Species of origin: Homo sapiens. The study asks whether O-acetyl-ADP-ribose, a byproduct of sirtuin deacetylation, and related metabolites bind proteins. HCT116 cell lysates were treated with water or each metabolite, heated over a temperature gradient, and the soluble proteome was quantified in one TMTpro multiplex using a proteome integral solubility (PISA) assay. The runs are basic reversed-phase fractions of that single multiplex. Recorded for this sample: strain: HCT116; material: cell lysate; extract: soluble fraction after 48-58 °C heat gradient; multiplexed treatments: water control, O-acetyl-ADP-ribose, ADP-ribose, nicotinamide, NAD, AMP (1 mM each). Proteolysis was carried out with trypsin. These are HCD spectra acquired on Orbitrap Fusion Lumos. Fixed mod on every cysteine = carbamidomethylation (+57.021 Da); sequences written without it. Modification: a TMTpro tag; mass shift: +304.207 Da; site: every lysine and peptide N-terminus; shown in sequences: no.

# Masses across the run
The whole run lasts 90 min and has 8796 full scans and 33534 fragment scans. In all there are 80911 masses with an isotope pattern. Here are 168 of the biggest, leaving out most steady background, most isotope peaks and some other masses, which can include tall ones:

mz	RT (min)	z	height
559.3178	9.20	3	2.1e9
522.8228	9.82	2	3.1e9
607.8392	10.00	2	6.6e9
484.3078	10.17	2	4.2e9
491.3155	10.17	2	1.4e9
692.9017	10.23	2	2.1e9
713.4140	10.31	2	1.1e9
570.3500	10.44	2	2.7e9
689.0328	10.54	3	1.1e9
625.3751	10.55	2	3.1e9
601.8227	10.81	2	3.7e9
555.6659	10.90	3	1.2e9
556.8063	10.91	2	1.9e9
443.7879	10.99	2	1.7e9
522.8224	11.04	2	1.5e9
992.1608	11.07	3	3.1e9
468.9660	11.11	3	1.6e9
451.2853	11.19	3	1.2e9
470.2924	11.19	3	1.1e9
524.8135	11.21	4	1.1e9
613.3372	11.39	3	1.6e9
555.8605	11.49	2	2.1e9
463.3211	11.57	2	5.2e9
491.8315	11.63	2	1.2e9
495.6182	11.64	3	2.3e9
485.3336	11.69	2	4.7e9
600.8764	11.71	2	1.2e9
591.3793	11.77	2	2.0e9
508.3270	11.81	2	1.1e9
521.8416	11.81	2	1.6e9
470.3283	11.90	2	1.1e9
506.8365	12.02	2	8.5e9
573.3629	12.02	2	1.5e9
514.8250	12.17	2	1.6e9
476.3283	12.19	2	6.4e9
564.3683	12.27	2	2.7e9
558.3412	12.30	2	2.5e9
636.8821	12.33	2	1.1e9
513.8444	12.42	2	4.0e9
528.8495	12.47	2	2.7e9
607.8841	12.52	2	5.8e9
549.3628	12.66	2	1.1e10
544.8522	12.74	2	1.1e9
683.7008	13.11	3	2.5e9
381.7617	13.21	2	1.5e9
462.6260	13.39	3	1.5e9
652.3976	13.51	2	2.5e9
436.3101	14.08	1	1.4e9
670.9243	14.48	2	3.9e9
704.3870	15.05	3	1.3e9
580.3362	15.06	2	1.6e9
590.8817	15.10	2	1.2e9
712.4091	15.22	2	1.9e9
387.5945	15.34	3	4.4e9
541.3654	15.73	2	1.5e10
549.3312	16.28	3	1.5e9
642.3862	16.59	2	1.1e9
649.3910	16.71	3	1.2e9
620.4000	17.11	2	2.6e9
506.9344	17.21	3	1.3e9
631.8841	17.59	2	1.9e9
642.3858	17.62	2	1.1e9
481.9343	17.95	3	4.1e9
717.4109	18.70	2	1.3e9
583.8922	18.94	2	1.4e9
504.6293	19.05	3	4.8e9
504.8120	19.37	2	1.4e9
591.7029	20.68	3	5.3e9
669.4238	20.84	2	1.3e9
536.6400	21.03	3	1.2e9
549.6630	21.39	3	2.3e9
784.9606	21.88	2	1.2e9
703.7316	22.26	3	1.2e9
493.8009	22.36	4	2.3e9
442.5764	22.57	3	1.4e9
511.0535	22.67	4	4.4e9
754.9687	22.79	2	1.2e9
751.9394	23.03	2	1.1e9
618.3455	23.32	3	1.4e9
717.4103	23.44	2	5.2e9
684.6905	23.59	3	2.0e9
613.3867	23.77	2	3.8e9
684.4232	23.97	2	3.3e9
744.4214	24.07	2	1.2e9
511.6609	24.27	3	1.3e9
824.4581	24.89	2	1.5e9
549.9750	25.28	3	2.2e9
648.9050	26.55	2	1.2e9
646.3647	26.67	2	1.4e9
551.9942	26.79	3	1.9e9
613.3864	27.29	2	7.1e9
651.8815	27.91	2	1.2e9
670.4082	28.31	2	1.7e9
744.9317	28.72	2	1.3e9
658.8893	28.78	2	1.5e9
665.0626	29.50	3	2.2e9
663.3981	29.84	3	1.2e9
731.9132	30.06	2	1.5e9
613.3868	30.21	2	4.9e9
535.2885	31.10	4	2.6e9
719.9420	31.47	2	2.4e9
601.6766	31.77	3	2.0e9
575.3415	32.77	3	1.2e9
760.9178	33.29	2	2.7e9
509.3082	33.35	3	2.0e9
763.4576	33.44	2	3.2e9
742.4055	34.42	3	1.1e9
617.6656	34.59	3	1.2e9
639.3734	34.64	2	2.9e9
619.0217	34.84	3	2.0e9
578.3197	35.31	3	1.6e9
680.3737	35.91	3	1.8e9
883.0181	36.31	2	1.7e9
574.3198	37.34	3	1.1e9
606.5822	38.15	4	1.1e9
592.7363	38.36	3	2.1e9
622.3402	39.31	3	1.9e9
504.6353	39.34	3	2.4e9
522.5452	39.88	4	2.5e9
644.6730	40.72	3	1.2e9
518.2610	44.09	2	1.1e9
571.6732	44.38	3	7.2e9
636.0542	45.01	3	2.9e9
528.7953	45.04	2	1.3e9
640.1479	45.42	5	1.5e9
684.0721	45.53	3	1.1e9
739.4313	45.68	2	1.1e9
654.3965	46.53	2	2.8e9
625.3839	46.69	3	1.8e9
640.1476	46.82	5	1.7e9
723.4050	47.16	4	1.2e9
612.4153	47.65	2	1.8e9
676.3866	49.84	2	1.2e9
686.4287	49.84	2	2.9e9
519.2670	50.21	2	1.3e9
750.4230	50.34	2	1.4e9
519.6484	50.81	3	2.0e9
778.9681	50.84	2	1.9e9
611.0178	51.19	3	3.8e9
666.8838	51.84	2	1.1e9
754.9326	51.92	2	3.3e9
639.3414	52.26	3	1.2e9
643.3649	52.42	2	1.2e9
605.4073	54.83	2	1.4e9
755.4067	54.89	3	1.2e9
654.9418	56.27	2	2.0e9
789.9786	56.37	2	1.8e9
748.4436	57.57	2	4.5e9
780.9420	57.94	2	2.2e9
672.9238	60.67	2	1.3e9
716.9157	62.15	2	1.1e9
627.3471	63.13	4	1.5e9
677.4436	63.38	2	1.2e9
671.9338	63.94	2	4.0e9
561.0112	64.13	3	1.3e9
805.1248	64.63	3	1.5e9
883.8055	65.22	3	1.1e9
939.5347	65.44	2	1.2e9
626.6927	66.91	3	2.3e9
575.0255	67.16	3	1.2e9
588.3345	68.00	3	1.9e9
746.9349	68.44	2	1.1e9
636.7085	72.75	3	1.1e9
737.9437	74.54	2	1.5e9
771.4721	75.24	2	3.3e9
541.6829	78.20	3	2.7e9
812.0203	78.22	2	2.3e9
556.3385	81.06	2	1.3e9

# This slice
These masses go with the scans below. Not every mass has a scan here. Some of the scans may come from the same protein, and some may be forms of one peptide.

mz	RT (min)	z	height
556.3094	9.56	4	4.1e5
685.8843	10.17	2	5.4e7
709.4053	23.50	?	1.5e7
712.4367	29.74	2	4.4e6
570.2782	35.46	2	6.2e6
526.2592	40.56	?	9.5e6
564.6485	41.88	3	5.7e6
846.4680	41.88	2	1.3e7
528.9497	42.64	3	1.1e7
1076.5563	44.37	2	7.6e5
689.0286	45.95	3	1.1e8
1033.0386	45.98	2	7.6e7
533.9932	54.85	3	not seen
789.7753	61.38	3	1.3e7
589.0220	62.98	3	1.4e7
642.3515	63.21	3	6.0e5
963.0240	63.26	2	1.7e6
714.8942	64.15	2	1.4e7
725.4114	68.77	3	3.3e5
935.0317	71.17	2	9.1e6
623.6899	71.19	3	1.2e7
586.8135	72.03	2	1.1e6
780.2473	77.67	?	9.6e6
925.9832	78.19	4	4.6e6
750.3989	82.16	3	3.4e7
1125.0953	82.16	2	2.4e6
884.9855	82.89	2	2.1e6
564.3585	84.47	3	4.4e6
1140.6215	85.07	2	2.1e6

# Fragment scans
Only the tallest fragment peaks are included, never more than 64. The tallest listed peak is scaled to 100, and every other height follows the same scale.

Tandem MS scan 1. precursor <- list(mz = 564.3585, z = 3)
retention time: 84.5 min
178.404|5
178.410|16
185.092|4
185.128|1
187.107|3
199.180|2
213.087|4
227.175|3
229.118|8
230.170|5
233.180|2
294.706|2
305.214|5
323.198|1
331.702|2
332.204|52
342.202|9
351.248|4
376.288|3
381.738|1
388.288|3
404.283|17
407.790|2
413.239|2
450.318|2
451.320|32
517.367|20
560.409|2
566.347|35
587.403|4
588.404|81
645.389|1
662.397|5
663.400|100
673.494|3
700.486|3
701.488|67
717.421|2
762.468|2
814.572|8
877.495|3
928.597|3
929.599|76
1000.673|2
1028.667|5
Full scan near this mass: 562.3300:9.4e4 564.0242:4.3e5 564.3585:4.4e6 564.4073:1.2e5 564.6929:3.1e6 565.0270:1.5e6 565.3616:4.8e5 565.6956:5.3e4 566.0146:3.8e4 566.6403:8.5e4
Suggested sequence: VLALLDVPDK, probability 0.99
Source protein: Golgi-resident adenosine 3',5'-bisphosphate 3'-phosphatase (BPNT2, Q9NX62)
Ions assigned: 663.40: y3, 588.40: b3, 929.60: b6, 701.49: b4, 332.20: y3^2, 566.35: y2, 451.32: y1, 517.37: b2, 404.28: b1, 342.20: internal-LLD, 814.57: b5, 229.12: internal-LD, 1028.67: b7, 305.21: cleaved tag, 185.09: internal-PD-CO, 213.09: internal-PD, 376.29: a1, 877.50: y5, 673.49: a4, 227.18: internal-LL, 762.47: y4, 1000.67: a7, 199.18: internal-LL-CO, 560.41: a3, 413.24: internal-ALLD, 381.74: y4^2, 323.20: y3-H2O^2, 645.39: y3-H2O, 185.13: internal-LA

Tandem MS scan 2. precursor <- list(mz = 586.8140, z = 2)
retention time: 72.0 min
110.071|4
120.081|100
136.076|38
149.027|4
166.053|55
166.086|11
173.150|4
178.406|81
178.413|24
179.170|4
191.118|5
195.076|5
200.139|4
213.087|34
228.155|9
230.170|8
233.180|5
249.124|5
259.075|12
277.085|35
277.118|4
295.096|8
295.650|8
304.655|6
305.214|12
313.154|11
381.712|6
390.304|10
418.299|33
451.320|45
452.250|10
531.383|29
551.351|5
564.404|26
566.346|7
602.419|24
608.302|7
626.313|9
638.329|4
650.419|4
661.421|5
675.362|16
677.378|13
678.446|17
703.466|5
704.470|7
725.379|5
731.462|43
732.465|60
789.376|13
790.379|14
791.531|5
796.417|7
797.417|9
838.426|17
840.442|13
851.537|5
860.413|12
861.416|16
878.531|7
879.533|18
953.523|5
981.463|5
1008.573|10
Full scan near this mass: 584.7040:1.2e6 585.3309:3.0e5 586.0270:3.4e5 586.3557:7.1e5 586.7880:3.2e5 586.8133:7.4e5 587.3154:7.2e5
Suggested sequence: ILAEFEM(ox), probability 0.99
Source protein: SH3 domain-binding protein 1 (SH3BP1, Q9Y3L3) (or a close relative)
Ions assigned: 120.08: Imm-F, 166.05: y1, 731.46: b4, 277.09: y2-H2O, 418.30: b1, 531.38: b2, 602.42: b3, 305.21: cleaved tag, 390.30: a1, 295.10: y2, 878.53: b5, 703.47: a4

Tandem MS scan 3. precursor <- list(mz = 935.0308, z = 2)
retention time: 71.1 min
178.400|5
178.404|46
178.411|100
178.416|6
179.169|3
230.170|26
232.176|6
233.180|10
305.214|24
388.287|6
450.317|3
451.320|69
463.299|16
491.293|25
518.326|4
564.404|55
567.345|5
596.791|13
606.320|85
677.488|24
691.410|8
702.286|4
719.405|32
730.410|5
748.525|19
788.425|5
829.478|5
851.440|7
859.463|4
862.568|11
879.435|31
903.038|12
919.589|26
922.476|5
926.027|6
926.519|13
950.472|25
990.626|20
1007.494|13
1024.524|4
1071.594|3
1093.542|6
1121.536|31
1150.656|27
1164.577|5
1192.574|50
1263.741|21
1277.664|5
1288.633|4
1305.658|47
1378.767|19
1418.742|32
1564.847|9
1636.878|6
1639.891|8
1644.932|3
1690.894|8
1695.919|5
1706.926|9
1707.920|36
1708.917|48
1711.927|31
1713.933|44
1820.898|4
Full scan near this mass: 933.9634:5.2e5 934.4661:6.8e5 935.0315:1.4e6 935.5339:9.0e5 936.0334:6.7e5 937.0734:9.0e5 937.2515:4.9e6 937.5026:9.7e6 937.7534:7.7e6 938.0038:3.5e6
Suggested sequence: WDICAGNAILK, probability 0.99
Source protein: Golgi-resident adenosine 3',5'-bisphosphate 3'-phosphatase (BPNT2, Q9NX62)
Ions assigned: 606.32: b2, 451.32: y1, 564.40: y2, 1192.57: b8, 1305.66: b9, 1418.74: b10, 719.41: b3, 1121.54: b7, 879.44: b4, 1150.66: y8, 919.59: y6, 491.29: b1, 950.47: b5, 677.49: y3, 305.21: cleaved tag, 1263.74: y9, 990.63: y7, 1378.77: y10, 748.53: y4, 463.30: a1, 926.52: parent-NH3^2, 1007.49: b6, 862.57: y5, 691.41: a3, 851.44: a4, 1093.54: a7, 926.03: parent-H2O^2, 1164.58: a8, 922.48: a5, 1277.66: a9, 1288.63: b9-NH3

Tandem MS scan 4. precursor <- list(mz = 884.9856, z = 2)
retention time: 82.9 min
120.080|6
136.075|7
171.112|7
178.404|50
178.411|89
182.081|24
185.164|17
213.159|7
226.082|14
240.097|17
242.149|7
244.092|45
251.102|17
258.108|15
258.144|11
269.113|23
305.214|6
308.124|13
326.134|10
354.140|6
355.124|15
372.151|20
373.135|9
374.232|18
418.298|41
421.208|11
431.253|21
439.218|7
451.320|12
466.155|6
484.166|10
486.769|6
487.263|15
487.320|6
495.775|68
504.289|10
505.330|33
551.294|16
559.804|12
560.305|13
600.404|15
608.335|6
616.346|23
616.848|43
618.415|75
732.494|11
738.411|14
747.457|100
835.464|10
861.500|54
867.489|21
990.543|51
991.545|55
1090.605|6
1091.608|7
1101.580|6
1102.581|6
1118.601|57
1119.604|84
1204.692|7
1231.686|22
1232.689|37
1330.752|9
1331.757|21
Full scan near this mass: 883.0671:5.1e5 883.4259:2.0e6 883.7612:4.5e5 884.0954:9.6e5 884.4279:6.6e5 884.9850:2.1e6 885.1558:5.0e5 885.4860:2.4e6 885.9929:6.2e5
Suggested sequence: ISIENEQLVIGSY, probability 0.99
Source protein: Twinfilin-1 (TWF1, Q12792)
Ions assigned: 747.46: b4, 618.42: b3, 1118.60: b7, 991.55: b6 M+1, 861.50: b5, 990.54: b6, 418.30: b1, 505.33: b2, 182.08: y1, 269.11: y2, 1231.69: b8, 372.15: internal-NEQ, 251.10: y2-H2O, 355.12: internal-ENE-H2O, 600.40: b3-H2O, 308.12: y3-H2O, 421.21: y4-H2O, 258.14: internal-IGS, 326.13: y3, 373.14: internal-ENE, 1330.75: b9, 136.08: Imm-Y, 439.22: y4, 1091.61: a7 M+1, 1102.58: b7-NH3 M+1, 305.21: cleaved tag, 487.32: b2-H2O, 1090.61: a7, 1101.58: b7-NH3, 354.14: internal-NEQ-H2O

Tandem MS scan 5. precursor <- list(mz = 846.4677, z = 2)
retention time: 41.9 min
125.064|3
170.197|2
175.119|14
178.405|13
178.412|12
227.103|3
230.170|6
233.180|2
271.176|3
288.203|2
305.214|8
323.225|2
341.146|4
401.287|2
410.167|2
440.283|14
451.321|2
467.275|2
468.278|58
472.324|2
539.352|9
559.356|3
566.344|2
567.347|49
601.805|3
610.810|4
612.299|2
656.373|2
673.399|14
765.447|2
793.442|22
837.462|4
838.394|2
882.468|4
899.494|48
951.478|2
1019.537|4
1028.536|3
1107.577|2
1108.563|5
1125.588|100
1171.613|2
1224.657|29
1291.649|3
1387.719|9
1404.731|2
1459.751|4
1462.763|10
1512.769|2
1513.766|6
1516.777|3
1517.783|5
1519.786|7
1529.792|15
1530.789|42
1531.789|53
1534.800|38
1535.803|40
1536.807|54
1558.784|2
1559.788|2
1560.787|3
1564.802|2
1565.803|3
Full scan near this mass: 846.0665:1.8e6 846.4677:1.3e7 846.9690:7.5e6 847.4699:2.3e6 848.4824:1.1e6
Suggested sequence: YVPEPENSALLR, probability 0.99
Source protein: 26S proteasome non-ATPase regulatory subunit 2 (PSMD2, Q13200)
Ions assigned: 1125.59: y10, 468.28: b1, 567.35: b2, 899.49: y8, 1224.66: y11, 793.44: b4, 440.28: a1, 175.12: y1, 673.40: y6, 539.35: a2, 1387.72: b10-NH3, 305.21: cleaved tag, 1108.56: y10-NH3, 1019.54: b6, 837.46: parent-H2O^2, 882.47: y8-NH3, 341.15: internal-PEN, 227.10: internal-PE, 1028.54: y9, 1291.65: b9, 271.18: y2-NH3, 559.36: y5, 656.37: y6-NH3, 1404.73: b10, 765.45: a4, 472.32: y4, 1107.58: y10-H2O, 612.30: internal-PENSAL, 401.29: y3, 288.20: y2

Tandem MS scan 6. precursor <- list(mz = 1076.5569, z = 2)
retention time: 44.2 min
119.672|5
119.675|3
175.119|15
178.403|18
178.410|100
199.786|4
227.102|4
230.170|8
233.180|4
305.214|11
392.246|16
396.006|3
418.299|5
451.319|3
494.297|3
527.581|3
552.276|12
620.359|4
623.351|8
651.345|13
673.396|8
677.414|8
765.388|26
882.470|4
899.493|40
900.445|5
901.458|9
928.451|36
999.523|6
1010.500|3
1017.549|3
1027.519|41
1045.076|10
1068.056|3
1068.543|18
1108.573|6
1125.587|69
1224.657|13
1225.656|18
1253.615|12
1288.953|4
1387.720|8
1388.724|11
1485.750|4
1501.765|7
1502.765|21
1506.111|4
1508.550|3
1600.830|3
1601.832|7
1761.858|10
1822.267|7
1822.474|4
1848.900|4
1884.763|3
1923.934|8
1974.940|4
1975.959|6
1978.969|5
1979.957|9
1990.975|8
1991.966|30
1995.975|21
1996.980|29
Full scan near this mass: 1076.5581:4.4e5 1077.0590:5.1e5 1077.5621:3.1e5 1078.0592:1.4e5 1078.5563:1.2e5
Compared with scan 5, the neutral mass is about 460.18 Da heavier. Recurring here: that scan's y1, y6, y8, y10 and y11. Moved by the same mass: that scan's b1 to 928.45 (b5 here), b2 to 1027.52 (b6 here), b4 to 1253.62 (b8 here).
Suggested sequence: SCVNYVPEPENSALLR, probability 0.99
Source protein: 26S proteasome non-ATPase regulatory subunit 2 (PSMD2, Q13200)
Ions assigned: 1125.59: y10, 1027.52: b6, 899.49: y8, 928.45: b5, 765.39: b4, 1225.66: y11 M+1, 392.25: b1, 175.12: y1, 1224.66: y11, 651.35: b3, 552.28: b2, 1253.62: b8, 305.21: cleaved tag, 1388.72: y12 M+1, 1387.72: y12, 623.35: a3, 673.40: y6, 1501.77: y13, 999.52: a6, 227.10: internal-PE, 882.47: y8-NH3, 1600.83: y14, 1010.50: b6-NH3

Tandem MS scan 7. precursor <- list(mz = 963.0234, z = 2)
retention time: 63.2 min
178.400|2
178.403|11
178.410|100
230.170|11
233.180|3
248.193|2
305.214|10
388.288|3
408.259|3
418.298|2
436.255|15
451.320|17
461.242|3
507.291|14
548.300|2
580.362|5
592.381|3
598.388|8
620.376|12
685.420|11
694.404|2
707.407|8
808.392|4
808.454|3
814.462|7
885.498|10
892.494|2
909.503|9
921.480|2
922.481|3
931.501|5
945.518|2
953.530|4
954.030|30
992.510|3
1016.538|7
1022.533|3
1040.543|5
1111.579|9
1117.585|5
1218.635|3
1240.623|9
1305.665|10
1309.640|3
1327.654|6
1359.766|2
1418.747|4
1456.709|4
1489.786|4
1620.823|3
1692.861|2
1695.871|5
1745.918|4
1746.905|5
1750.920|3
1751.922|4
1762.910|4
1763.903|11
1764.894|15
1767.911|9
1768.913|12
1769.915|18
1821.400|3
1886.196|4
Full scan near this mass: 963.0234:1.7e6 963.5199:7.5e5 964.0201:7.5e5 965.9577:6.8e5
Suggested sequence: MALSTTMAESFK, probability 0.99
Source protein: SH3 domain-binding protein 1 (SH3BP1, Q9Y3L3) (or a close relative)
Ions assigned: 451.32: y1, 436.26: b1, 507.29: b2, 620.38: b3, 685.42: y3, 885.50: y5, 1305.67: y9, 305.21: cleaved tag, 1240.62: b9, 1111.58: b8, 909.50: b6, 707.41: b4, 598.39: y2, 1016.54: y6, 814.46: y4, 1327.65: b10, 1117.59: y7, 1040.54: b7, 1418.75: y10, 1489.79: y11, 1456.71: b11-H2O, 408.26: a1, 1218.64: y8, 808.45: b5, 1309.64: b10-H2O, 1022.53: b7-H2O, 592.38: a3

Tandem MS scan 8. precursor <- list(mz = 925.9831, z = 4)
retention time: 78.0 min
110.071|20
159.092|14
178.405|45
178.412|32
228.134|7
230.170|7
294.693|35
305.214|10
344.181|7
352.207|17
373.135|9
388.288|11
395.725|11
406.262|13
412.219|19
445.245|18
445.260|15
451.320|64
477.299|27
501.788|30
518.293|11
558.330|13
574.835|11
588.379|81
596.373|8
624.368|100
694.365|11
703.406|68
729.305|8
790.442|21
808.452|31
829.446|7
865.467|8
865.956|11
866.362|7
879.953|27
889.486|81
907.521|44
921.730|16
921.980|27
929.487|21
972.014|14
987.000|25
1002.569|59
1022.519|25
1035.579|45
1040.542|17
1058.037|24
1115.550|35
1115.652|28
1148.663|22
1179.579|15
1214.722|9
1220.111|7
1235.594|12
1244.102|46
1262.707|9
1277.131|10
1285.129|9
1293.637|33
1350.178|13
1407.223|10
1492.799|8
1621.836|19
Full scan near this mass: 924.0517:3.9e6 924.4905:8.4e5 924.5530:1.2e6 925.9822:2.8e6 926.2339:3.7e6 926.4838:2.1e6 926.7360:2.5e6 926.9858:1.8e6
Suggested sequence: TAFPSVQINTEEHVDAADQEVILWDHK, probability 0.99
Source protein: Golgi-resident adenosine 3',5'-bisphosphate 3'-phosphatase (BPNT2, Q9NX62)
Ions assigned: 624.37: b3, 889.49: y4, 588.38: y2, 703.41: y3, 451.32: y1, 1002.57: y5, 1244.10: b20^2, 1035.58: b7, 907.52: b6, 1115.55: b18^2, 294.69: y2^2, 1293.64: b21^2, 808.45: b5, 501.79: y5^2, 1115.65: y6, 921.98: parent-NH3^4 M+1, 879.95: b13^2, 477.30: b2, 987.00: b15^2, 1022.52: b16^2, 1058.04: b17^2, 1148.66: b8, 929.49: b14^2, 790.44: b5-H2O, 110.07: Imm-H, 1621.84: b12, 412.22: internal-PSVQ, 445.25: y4^2, 352.21: y3^2, 1040.54: y15^2, 921.73: parent-NH3^4, 1179.58: b19^2, 159.09: Imm-W, 972.01: y14^2, 1350.18: b22^2, 558.33: y6^2, 406.26: b1, 1235.59: b20-NH3^2, 1277.13: y19^2, 305.21: cleaved tag, 1262.71: b9, 1214.72: y7, 1285.13: b21-NH3^2, 373.14: internal-DQE, 1492.80: b11, 596.37: a3, 829.45: y11^2, 1220.11: y18^2, 228.13: internal-VQ

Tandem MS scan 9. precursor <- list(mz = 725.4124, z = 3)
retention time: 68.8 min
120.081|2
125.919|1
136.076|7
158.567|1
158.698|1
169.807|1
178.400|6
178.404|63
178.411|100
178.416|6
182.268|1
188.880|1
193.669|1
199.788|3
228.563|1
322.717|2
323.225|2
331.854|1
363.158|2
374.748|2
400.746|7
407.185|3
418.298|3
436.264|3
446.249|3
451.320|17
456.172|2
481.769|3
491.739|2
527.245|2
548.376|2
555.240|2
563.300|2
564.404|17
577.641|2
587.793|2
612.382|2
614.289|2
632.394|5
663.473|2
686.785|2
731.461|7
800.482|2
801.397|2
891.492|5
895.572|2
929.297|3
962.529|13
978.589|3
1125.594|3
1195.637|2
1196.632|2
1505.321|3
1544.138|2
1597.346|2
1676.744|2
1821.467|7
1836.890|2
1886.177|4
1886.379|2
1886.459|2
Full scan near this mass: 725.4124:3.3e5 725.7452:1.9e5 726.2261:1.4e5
Suggested sequence: LVDVCAYAGSGNVLK, probability 0.99
Source protein: 26S proteasome non-ATPase regulatory subunit 2 (PSMD2, Q13200)
Ions assigned: 564.40: y2, 451.32: y1, 962.53: b6, 136.08: Imm-Y, 731.46: b4, 632.39: b3, 891.49: b5, 978.59: y7, 1125.59: b7, 418.30: b1, 1196.63: b8, 663.47: y3

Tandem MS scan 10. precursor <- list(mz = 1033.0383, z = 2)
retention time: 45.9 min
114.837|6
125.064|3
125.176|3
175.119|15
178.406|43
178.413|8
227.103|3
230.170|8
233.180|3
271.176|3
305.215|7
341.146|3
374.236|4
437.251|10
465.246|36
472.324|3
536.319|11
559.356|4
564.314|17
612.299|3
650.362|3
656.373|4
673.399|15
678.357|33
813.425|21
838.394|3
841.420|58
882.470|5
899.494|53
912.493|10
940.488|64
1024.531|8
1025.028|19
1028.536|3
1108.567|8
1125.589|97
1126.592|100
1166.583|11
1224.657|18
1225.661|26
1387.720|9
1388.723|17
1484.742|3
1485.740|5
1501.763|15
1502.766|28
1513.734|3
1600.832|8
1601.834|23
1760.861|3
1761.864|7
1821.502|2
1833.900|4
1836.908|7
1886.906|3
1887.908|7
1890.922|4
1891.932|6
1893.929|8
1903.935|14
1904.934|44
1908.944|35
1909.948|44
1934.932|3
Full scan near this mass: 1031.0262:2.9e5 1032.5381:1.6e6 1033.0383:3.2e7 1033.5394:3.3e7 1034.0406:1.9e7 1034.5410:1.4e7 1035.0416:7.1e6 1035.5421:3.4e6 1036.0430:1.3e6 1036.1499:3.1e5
Against scan 6, this peptide measures about 87.04 Da lighter. Recurring here: that scan's y1, y6, y8, y10, y11, y12, y13 and y14. Moved by the same mass: scan 6's b2 to 465.25 (b1 here), b3 to 564.31 (b2 here), b4 to 678.36 (b3 here), b5 to 841.42 (b4 here), b6 to 940.49 (b5 here).
Suggested sequence: CVNYVPEPENSALLR, probability 0.99
Source protein: 26S proteasome non-ATPase regulatory subunit 2 (PSMD2, Q13200)
Ions assigned: 1126.59: y10 M+1, 1125.59: y10, 940.49: b5, 841.42: b4, 899.49: y8, 465.25: b1, 678.36: b3, 1225.66: y11 M+1, 813.43: a4, 1025.03: parent-NH3^2 M+1, 1224.66: y11, 564.31: b2, 175.12: y1, 673.40: y6, 1501.76: y13, 1166.58: b7, 536.32: a2, 912.49: a5, 437.25: a1, 1387.72: y12, 1024.53: parent-NH3^2, 1600.83: y14, 1108.57: y10-NH3, 305.22: cleaved tag, 882.47: y8-NH3, 559.36: y5, 656.37: y6-NH3, 1028.54: y9, 341.15: internal-PEN, 612.30: internal-PENSAL, 227.10: internal-PE, 472.32: y4, 650.36: a3, 1760.86: b13-NH3, 1484.74: y13-NH3, 271.18: y2-NH3

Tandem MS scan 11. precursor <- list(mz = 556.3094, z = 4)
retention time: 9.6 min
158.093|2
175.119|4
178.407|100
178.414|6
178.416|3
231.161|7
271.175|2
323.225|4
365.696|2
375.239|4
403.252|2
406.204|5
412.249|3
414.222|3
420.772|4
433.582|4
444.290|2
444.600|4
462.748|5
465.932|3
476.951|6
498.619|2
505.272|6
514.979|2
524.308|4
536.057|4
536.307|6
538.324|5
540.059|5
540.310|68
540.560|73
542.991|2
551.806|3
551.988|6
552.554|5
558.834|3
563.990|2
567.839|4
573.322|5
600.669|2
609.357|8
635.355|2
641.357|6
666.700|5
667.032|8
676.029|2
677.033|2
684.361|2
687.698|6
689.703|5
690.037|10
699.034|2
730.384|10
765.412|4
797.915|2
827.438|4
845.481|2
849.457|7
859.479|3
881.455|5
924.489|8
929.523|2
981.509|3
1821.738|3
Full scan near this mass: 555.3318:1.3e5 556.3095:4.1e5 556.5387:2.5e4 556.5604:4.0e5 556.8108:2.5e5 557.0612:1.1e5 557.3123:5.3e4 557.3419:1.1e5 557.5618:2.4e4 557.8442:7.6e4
Suggested sequence: RPAPARPTM(ox)PPPQVSGSR, probability 0.90
Source protein: SH3 domain-binding protein 1 (SH3BP1, Q9Y3L3)
Ions assigned: 540.56: parent-CH4SO^4 M+1, 540.31: parent-CH4SO^4, 730.38: y7, 924.49: y9, 231.16: b1^2, 849.46: y17-CH4SO^2, 641.36: b9-NH3^2, 505.27: y5, 573.32: b13^3, 462.75: y9^2, 406.20: y4, 881.46: y17^2, 175.12: y1, 827.44: y8, 567.84: b8-NH3^2, 433.58: b9^3, 414.22: y8^2, 551.81: parent-H2O^4, 465.93: b10^3, 859.48: b13^2, 365.70: y7^2, 158.09: y1-NH3, 635.36: b15^3, 271.18: b2-NH3^2

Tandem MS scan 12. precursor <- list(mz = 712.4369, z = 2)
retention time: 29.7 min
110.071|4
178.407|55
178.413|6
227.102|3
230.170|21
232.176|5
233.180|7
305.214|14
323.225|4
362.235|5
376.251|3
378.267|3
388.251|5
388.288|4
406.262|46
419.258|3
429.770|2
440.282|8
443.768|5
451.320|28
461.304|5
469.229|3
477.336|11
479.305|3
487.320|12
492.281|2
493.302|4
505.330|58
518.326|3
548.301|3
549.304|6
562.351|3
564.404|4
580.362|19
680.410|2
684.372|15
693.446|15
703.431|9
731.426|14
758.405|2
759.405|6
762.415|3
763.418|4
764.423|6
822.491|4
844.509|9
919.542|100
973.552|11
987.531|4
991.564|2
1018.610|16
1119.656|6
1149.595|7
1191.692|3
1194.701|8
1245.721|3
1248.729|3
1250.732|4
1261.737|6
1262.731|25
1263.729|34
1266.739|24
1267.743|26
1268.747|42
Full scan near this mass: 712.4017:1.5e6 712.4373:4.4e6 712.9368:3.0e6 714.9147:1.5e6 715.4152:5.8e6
Suggested sequence: TVPEIEK, probability 0.99
Source protein: General transcription and DNA repair factor IIH helicase subunit XPD (ERCC2, P18074)
Ions assigned: 919.54: y5, 505.33: b2, 406.26: b1, 451.32: y1, 580.36: y2, 1018.61: y6, 693.45: y3, 731.43: b4, 305.21: cleaved tag, 487.32: b2-H2O, 973.55: b6, 477.34: a2, 844.51: b5, 703.43: parent-H2O^2, 822.49: y4, 378.27: a1, 227.10: internal-PE, 562.35: y2-H2O, 469.23: internal-PEIE

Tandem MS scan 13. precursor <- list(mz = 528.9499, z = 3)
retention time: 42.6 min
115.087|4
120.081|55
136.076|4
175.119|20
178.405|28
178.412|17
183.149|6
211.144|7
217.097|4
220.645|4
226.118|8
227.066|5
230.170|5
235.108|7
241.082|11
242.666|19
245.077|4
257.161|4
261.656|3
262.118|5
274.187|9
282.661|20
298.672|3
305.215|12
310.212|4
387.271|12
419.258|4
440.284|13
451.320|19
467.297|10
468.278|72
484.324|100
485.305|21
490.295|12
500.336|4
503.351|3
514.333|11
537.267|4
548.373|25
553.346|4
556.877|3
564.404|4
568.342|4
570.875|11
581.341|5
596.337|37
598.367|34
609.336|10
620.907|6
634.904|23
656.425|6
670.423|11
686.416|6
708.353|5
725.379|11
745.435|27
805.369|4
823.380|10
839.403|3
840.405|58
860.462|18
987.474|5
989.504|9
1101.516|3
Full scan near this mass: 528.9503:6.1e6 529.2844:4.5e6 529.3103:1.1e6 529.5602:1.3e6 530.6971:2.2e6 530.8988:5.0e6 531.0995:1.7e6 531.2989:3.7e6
Suggested sequence: YQEDFNPLVR, probability 0.99
Source protein: Queuine tRNA-ribosyltransferase accessory subunit 2 (QTRT2, Q9H974)
Ions assigned: 484.32: y4, 468.28: b1, 840.41: b4, 120.08: Imm-F, 596.34: b2, 598.37: y5, 745.44: y6, 175.12: y1, 242.67: y4^2, 860.46: y7, 440.28: a1, 387.27: y3, 305.22: cleaved tag, 725.38: b3, 467.30: y4-NH3, 823.38: b4-NH3, 274.19: y2, 989.50: y8, 211.14: internal-PL, 183.15: internal-PL-CO, 987.47: b5, 227.07: internal-ED-H2O, 262.12: internal-FN, 581.34: y5-NH3, 708.35: b3-NH3, 257.16: y2-NH3, 310.21: internal-PLV, 568.34: a2, 136.08: Imm-Y, 245.08: internal-ED, 1101.52: b6

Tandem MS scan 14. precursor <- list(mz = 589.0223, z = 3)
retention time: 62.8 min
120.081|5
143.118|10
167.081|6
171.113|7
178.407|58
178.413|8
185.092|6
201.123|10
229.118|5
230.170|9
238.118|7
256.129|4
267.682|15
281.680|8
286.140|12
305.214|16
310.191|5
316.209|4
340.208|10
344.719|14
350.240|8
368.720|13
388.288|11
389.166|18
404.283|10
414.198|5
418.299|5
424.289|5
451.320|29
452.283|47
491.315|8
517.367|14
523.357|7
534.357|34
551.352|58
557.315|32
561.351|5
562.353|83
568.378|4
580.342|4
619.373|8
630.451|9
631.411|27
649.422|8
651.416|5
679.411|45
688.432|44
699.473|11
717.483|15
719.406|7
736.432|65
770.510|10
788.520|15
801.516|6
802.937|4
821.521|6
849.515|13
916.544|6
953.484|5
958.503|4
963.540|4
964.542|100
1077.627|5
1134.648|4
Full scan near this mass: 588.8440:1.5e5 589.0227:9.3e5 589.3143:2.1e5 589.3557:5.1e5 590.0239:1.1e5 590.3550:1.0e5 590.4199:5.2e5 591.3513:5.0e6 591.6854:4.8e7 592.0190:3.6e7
Suggested sequence: not identified

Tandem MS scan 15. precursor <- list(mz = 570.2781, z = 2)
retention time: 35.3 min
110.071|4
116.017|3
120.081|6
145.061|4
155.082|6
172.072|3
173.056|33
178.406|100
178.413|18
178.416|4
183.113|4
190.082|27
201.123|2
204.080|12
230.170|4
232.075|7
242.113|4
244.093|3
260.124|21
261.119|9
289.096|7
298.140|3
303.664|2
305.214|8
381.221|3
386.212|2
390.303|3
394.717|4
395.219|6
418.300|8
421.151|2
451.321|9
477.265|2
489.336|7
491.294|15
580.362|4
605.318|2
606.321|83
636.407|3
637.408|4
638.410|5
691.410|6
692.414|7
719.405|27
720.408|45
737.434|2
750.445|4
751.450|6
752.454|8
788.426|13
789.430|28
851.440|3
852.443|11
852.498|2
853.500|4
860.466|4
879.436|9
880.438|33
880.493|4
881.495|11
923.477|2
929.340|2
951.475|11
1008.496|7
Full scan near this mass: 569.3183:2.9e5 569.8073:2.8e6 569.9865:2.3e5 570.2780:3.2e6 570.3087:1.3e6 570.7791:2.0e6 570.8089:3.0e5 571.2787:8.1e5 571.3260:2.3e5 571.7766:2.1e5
Compared with scan 3, this peptide measures about 729.51 Da lighter. The peaks in common include scan 3's b1, b2, b3 and b4. Shifted by that mass: scan 3's y6 to 190.08 (y2 here), y7 to 261.12 (y3 here), y8 to 421.15 (y4 here).
Suggested sequence: WDICAGN, probability 0.95
Source protein: Golgi-resident adenosine 3',5'-bisphosphate 3'-phosphatase (BPNT2, Q9NX62)
Ions assigned: 606.32: b2, 173.06: y2-NH3, 190.08: y2, 719.41: b3, 491.29: b1, 261.12: y3, 879.44: b4, 305.21: cleaved tag, 289.10: internal-CAG, 691.41: a3, 244.09: y3-NH3, 851.44: a4, 172.07: y2-H2O, 421.15: y4

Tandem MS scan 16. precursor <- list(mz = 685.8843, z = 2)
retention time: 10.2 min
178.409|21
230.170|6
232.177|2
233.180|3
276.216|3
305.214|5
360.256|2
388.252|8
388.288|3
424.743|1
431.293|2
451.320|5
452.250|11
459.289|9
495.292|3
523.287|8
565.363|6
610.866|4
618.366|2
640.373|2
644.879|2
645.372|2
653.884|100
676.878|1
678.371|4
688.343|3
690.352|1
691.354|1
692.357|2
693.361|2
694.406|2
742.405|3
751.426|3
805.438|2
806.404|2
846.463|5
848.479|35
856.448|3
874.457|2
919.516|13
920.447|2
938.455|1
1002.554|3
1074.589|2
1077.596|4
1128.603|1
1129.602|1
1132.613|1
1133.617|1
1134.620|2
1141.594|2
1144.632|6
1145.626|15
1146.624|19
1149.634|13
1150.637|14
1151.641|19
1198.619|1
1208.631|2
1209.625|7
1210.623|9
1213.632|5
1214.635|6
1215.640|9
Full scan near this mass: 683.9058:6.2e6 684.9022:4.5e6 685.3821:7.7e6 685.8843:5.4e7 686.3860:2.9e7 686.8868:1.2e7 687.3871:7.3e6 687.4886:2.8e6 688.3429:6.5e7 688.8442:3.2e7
Suggested sequence: M(ox)APGENK, probability 0.99
Source protein: 26S proteasome non-ATPase regulatory subunit 2 (PSMD2, Q13200)
Ions assigned: 653.88: parent-CH4SO^2, 848.48: y5, 919.52: y6, 452.25: b1, 459.29: b2-CH4SO, 523.29: b2, 565.36: y2, 451.32: y1, 305.21: cleaved tag, 742.41: b5-CH4SO, 495.29: a2, 751.43: y4, 856.45: b6-CH4SO, 806.40: b5, 920.45: b6, 694.41: y3, 676.88: parent-H2O^2, 424.74: y5^2

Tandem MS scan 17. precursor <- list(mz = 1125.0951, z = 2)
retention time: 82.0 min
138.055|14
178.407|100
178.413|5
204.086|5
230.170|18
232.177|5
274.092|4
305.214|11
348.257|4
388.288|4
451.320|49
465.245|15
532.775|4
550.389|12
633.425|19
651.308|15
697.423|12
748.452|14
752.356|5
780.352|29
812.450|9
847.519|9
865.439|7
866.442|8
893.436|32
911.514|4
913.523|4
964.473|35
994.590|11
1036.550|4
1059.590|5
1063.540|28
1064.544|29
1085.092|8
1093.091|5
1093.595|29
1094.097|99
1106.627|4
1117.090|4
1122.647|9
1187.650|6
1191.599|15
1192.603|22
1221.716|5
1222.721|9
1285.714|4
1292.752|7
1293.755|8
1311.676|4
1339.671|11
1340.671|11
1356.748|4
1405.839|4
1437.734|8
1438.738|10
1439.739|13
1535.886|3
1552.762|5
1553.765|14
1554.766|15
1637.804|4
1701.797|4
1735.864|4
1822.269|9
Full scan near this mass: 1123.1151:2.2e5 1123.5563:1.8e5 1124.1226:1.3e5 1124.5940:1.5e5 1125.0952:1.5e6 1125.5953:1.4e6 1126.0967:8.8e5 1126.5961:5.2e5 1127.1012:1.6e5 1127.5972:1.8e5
Suggested sequence: CGEEIAVQFVDM(ox)VK, probability 0.99
Source protein: D-3-phosphoglycerate dehydrogenase (PHGDH, O43175)
Ions assigned: 451.32: y1, 964.47: b6, 893.44: b5, 780.35: b4, 1064.54: b7 M+1, 1063.54: b7, 1192.60: b8 M+1, 633.43: y3-CH4SO, 1191.60: b8, 465.25: b1, 651.31: b3, 748.45: y4-CH4SO, 1439.74: b10 M+2, 697.42: y3, 550.39: y2, 994.59: y6-CH4SO, 305.21: cleaved tag, 1438.74: b10 M+1, 1122.65: y7-CH4SO, 812.45: y4, 847.52: y5-CH4SO, 1293.76: y9-CH4SO M+1, 1437.73: b10, 1292.75: y9-CH4SO, 865.44: a5, 1552.76: b11, 752.36: a4, 1093.09: parent-CH4SO^2, 1221.72: y8-CH4SO, 1356.75: y9, 1405.84: y10-CH4SO, 1285.71: y8, 911.51: y5

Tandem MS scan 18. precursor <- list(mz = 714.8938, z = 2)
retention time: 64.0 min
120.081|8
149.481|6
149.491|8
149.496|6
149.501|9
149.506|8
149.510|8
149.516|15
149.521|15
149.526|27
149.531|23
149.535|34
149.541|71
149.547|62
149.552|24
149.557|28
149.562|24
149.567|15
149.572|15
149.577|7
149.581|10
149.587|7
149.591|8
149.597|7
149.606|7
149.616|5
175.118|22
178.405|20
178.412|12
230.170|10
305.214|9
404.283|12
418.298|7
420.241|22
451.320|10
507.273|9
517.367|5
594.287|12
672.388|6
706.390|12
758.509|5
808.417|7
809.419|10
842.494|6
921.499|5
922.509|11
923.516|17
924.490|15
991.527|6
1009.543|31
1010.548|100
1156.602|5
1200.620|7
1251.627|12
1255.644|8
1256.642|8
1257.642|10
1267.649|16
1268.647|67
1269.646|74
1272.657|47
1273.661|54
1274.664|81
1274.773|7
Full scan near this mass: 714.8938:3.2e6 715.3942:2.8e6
Suggested sequence: DSPFGLSFVR, probability 0.90
Source protein: DNA repair protein XRCC1 (XRCC1, P18887)
Ions assigned: 1009.54: y9, 420.24: b1, 175.12: y1, 922.51: y8, 305.21: cleaved tag, 507.27: b2, 120.08: Imm-F, 808.42: b5, 991.53: y9-H2O, 921.50: b6

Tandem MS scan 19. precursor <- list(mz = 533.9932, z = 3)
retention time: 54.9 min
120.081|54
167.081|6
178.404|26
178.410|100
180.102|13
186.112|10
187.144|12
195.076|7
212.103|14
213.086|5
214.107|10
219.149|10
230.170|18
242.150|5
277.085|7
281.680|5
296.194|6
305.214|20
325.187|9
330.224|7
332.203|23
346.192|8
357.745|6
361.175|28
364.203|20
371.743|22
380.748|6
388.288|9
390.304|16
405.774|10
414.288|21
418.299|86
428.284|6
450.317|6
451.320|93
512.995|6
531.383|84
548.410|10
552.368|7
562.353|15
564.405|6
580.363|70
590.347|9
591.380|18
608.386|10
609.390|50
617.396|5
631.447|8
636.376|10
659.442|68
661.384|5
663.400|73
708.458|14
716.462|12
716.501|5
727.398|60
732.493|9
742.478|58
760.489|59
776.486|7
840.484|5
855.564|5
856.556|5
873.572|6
Suggested sequence: ILQTIM(ox)EK, probability 0.99
Source protein: 26S proteasome non-ATPase regulatory subunit 2 (PSMD2, Q13200)
Ions assigned: 451.32: y1, 418.30: b1, 531.38: b2, 663.40: y3-CH4SO, 580.36: y2, 659.44: b3, 727.40: y3, 760.49: b4, 742.48: b4-H2O, 332.20: y3-CH4SO^2, 305.21: cleaved tag, 364.20: y3^2, 390.30: a1, 562.35: y2-H2O, 732.49: a4, 631.45: a3, 277.09: internal-M(ox)E, 776.49: y4-CH4SO, 873.57: b5, 242.15: internal-LQ, 840.48: y4, 281.68: y2-H2O^2, 855.56: b5-H2O

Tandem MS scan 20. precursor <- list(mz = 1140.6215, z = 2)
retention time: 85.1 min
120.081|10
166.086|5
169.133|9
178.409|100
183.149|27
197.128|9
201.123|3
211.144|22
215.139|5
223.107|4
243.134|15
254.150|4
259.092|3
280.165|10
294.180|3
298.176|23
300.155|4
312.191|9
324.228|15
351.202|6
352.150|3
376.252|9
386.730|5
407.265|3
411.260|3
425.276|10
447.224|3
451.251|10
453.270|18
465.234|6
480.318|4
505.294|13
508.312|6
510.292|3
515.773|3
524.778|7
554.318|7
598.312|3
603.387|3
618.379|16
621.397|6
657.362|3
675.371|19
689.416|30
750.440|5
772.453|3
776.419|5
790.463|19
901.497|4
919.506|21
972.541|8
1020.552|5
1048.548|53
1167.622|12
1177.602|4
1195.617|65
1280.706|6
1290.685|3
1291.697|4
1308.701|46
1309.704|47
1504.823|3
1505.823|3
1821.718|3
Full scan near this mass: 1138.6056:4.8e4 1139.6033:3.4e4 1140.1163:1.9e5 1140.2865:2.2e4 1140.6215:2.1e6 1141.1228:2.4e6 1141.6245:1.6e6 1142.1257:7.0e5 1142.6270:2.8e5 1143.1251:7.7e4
Suggested sequence: AELATEEFLPVTPILEGF, probability 0.99
Source protein: 26S proteasome non-ATPase regulatory subunit 2 (PSMD2, Q13200)
Ions assigned: 1195.62: b8, 1048.55: b7, 1309.70: b9 M+1, 1308.70: b9, 689.42: b4, 183.15: internal-LP-CO, 298.18: internal-PVT, 211.14: internal-LP, 919.51: b6, 790.46: b5, 675.37: y6, 453.27: internal-PILE, 618.38: b3, 324.23: internal-PIL, 243.13: internal-EL, 505.29: b2, 1167.62: a8, 280.17: internal-PVT-H2O, 425.28: internal-TPIL, 120.08: Imm-F, 312.19: internal-TPI, 169.13: internal-PV-CO, 376.25: b1, 197.13: internal-PV, 972.54: y9, 508.31: internal-PVTPI, 1280.71: a9, 465.23: y4, 621.40: internal-PVTPIL, 215.14: internal-EL-CO, 1020.55: a7, 166.09: y1, 776.42: y7, 901.50: b6-H2O, 300.16: internal-LEG, 223.11: y2, 1291.70: b9-H2O M+1, 1177.60: b8-H2O, 510.29: internal-PILEG, 1290.69: b9-H2O, 201.12: internal-VT, 294.18: internal-TPI-H2O, 657.36: y6-H2O, 772.45: b5-H2O, 1505.82: b11 M+1, 1504.82: b11, 447.22: y4-H2O, 352.15: y3, 259.09: internal-EE, 411.26: internal-LPVT

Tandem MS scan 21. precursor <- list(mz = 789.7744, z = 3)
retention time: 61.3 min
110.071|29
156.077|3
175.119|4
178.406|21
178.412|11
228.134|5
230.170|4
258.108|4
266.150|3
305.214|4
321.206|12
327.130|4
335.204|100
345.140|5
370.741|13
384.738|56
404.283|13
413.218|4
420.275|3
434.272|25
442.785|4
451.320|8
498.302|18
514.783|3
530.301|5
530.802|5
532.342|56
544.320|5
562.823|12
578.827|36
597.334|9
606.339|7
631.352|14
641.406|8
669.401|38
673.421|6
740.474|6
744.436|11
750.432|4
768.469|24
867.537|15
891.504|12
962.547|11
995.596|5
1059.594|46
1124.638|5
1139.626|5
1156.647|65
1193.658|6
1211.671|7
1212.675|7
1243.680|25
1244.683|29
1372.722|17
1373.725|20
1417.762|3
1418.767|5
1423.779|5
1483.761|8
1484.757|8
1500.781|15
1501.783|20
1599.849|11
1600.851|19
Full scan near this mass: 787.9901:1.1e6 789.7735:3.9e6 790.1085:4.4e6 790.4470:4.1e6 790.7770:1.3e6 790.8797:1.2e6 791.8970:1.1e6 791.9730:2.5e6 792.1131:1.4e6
Suggested sequence: VQHVVQESPPAFLSGLAQR, probability 0.99
Source protein: General transcription and DNA repair factor IIH helicase subunit XPD (ERCC2, P18074)
Ions assigned: 335.20: b3^2, 1156.65: y11, 532.34: b2, 384.74: b4^2, 1059.59: y10, 669.40: b3, 578.83: y11^2, 1244.68: y12 M+1, 110.07: Imm-H, 1243.68: y12, 434.27: b5^2, 768.47: b4, 1373.73: y13 M+1, 1501.78: y14 M+1, 1600.85: y15 M+1, 498.30: b6^2, 1372.72: y13, 867.54: b5, 1500.78: y14, 631.35: y6, 404.28: b1, 891.50: y8, 562.82: b7^2, 1599.85: y15, 962.55: y9, 744.44: y7, 597.33: b8-H2O^2, 1484.76: y14-NH3 M+1, 1483.76: y14-NH3, 641.41: a3, 1212.68: b8 M+1, 1211.67: b8, 606.34: b8^2, 1193.66: b8-H2O, 740.47: a4, 995.60: b6, 544.32: y5, 1124.64: b7, 228.13: internal-VQ, 530.80: y10^2 M+1, 530.30: y10^2, 1139.63: y11-NH3, 345.14: internal-QES, 175.12: y1, 327.13: internal-QES-H2O, 305.21: cleaved tag, 258.11: internal-QE, 413.22: internal-PPAF, 266.15: internal-PPA

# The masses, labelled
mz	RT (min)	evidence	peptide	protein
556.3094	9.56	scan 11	RPAPARPTM(ox)PPPQVSGSR	SH3BP1
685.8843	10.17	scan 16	M(ox)APGENK	PSMD2
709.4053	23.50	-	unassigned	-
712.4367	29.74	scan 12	TVPEIEK	ERCC2
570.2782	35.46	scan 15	WDICAGN	BPNT2
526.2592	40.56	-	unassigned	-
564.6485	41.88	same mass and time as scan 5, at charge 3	YVPEPENSALLR	PSMD2
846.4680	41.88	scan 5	YVPEPENSALLR	PSMD2
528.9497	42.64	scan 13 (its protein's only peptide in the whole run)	YQEDFNPLVR	QTRT2 (rests on one peptide)
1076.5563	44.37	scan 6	SCVNYVPEPENSALLR	PSMD2
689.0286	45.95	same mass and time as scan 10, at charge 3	CVNYVPEPENSALLR	PSMD2
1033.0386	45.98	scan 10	CVNYVPEPENSALLR	PSMD2
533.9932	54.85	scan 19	ILQTIM(ox)EK	PSMD2
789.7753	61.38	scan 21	VQHVVQESPPAFLSGLAQR	ERCC2
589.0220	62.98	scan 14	unassigned	-
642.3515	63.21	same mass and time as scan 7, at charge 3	MALSTTMAESFK	SH3BP1 (or a close relative)
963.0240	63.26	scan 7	MALSTTMAESFK	SH3BP1 (or a close relative)
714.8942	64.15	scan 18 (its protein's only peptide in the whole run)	DSPFGLSFVR	XRCC1 (rests on one peptide)
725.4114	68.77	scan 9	LVDVCAYAGSGNVLK	PSMD2
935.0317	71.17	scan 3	WDICAGNAILK	BPNT2
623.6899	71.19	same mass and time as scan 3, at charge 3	WDICAGNAILK	BPNT2
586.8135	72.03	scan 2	ILAEFEM(ox)	SH3BP1 (or a close relative)
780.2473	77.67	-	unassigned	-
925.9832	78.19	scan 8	TAFPSVQINTEEHVDAADQEVILWDHK	BPNT2
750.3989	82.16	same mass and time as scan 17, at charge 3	CGEEIAVQFVDM(ox)VK	PHGDH
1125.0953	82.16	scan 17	CGEEIAVQFVDM(ox)VK	PHGDH
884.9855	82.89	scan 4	ISIENEQLVIGSY	TWF1
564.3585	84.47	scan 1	VLALLDVPDK	BPNT2
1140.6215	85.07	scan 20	AELATEEFLPVTPILEGF	PSMD2

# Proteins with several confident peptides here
- Scans 1, 3, 8 and 15: 4 peptides of Golgi-resident adenosine 3',5'-bisphosphate 3'-phosphatase (BPNT2, Q9NX62). These scans cover residues 123-149, 273-282 and 299-309 of its 359 residues.
- Scans 2, 7 and 11: 3 peptides of SH3 domain-binding protein 1 (SH3BP1, Q9Y3L3). These scans cover residues 75-86, 111-117 and 567-584 of its 701 residues. 2 of the peptides could also come from a close relative.
- Scans 5, 6, 9, 10, 16, 19 and 20: 7 peptides of 26S proteasome non-ATPase regulatory subunit 2 (PSMD2, Q13200). These scans cover residues 113-119, 235-250, 538-545, 594-608 and 880-897 of its 908 residues.
- Scans 12 and 21: 2 peptides of General transcription and DNA repair factor IIH helicase subunit XPD (ERCC2, P18074). These scans cover residues 76-82 and 346-364 of its 760 residues.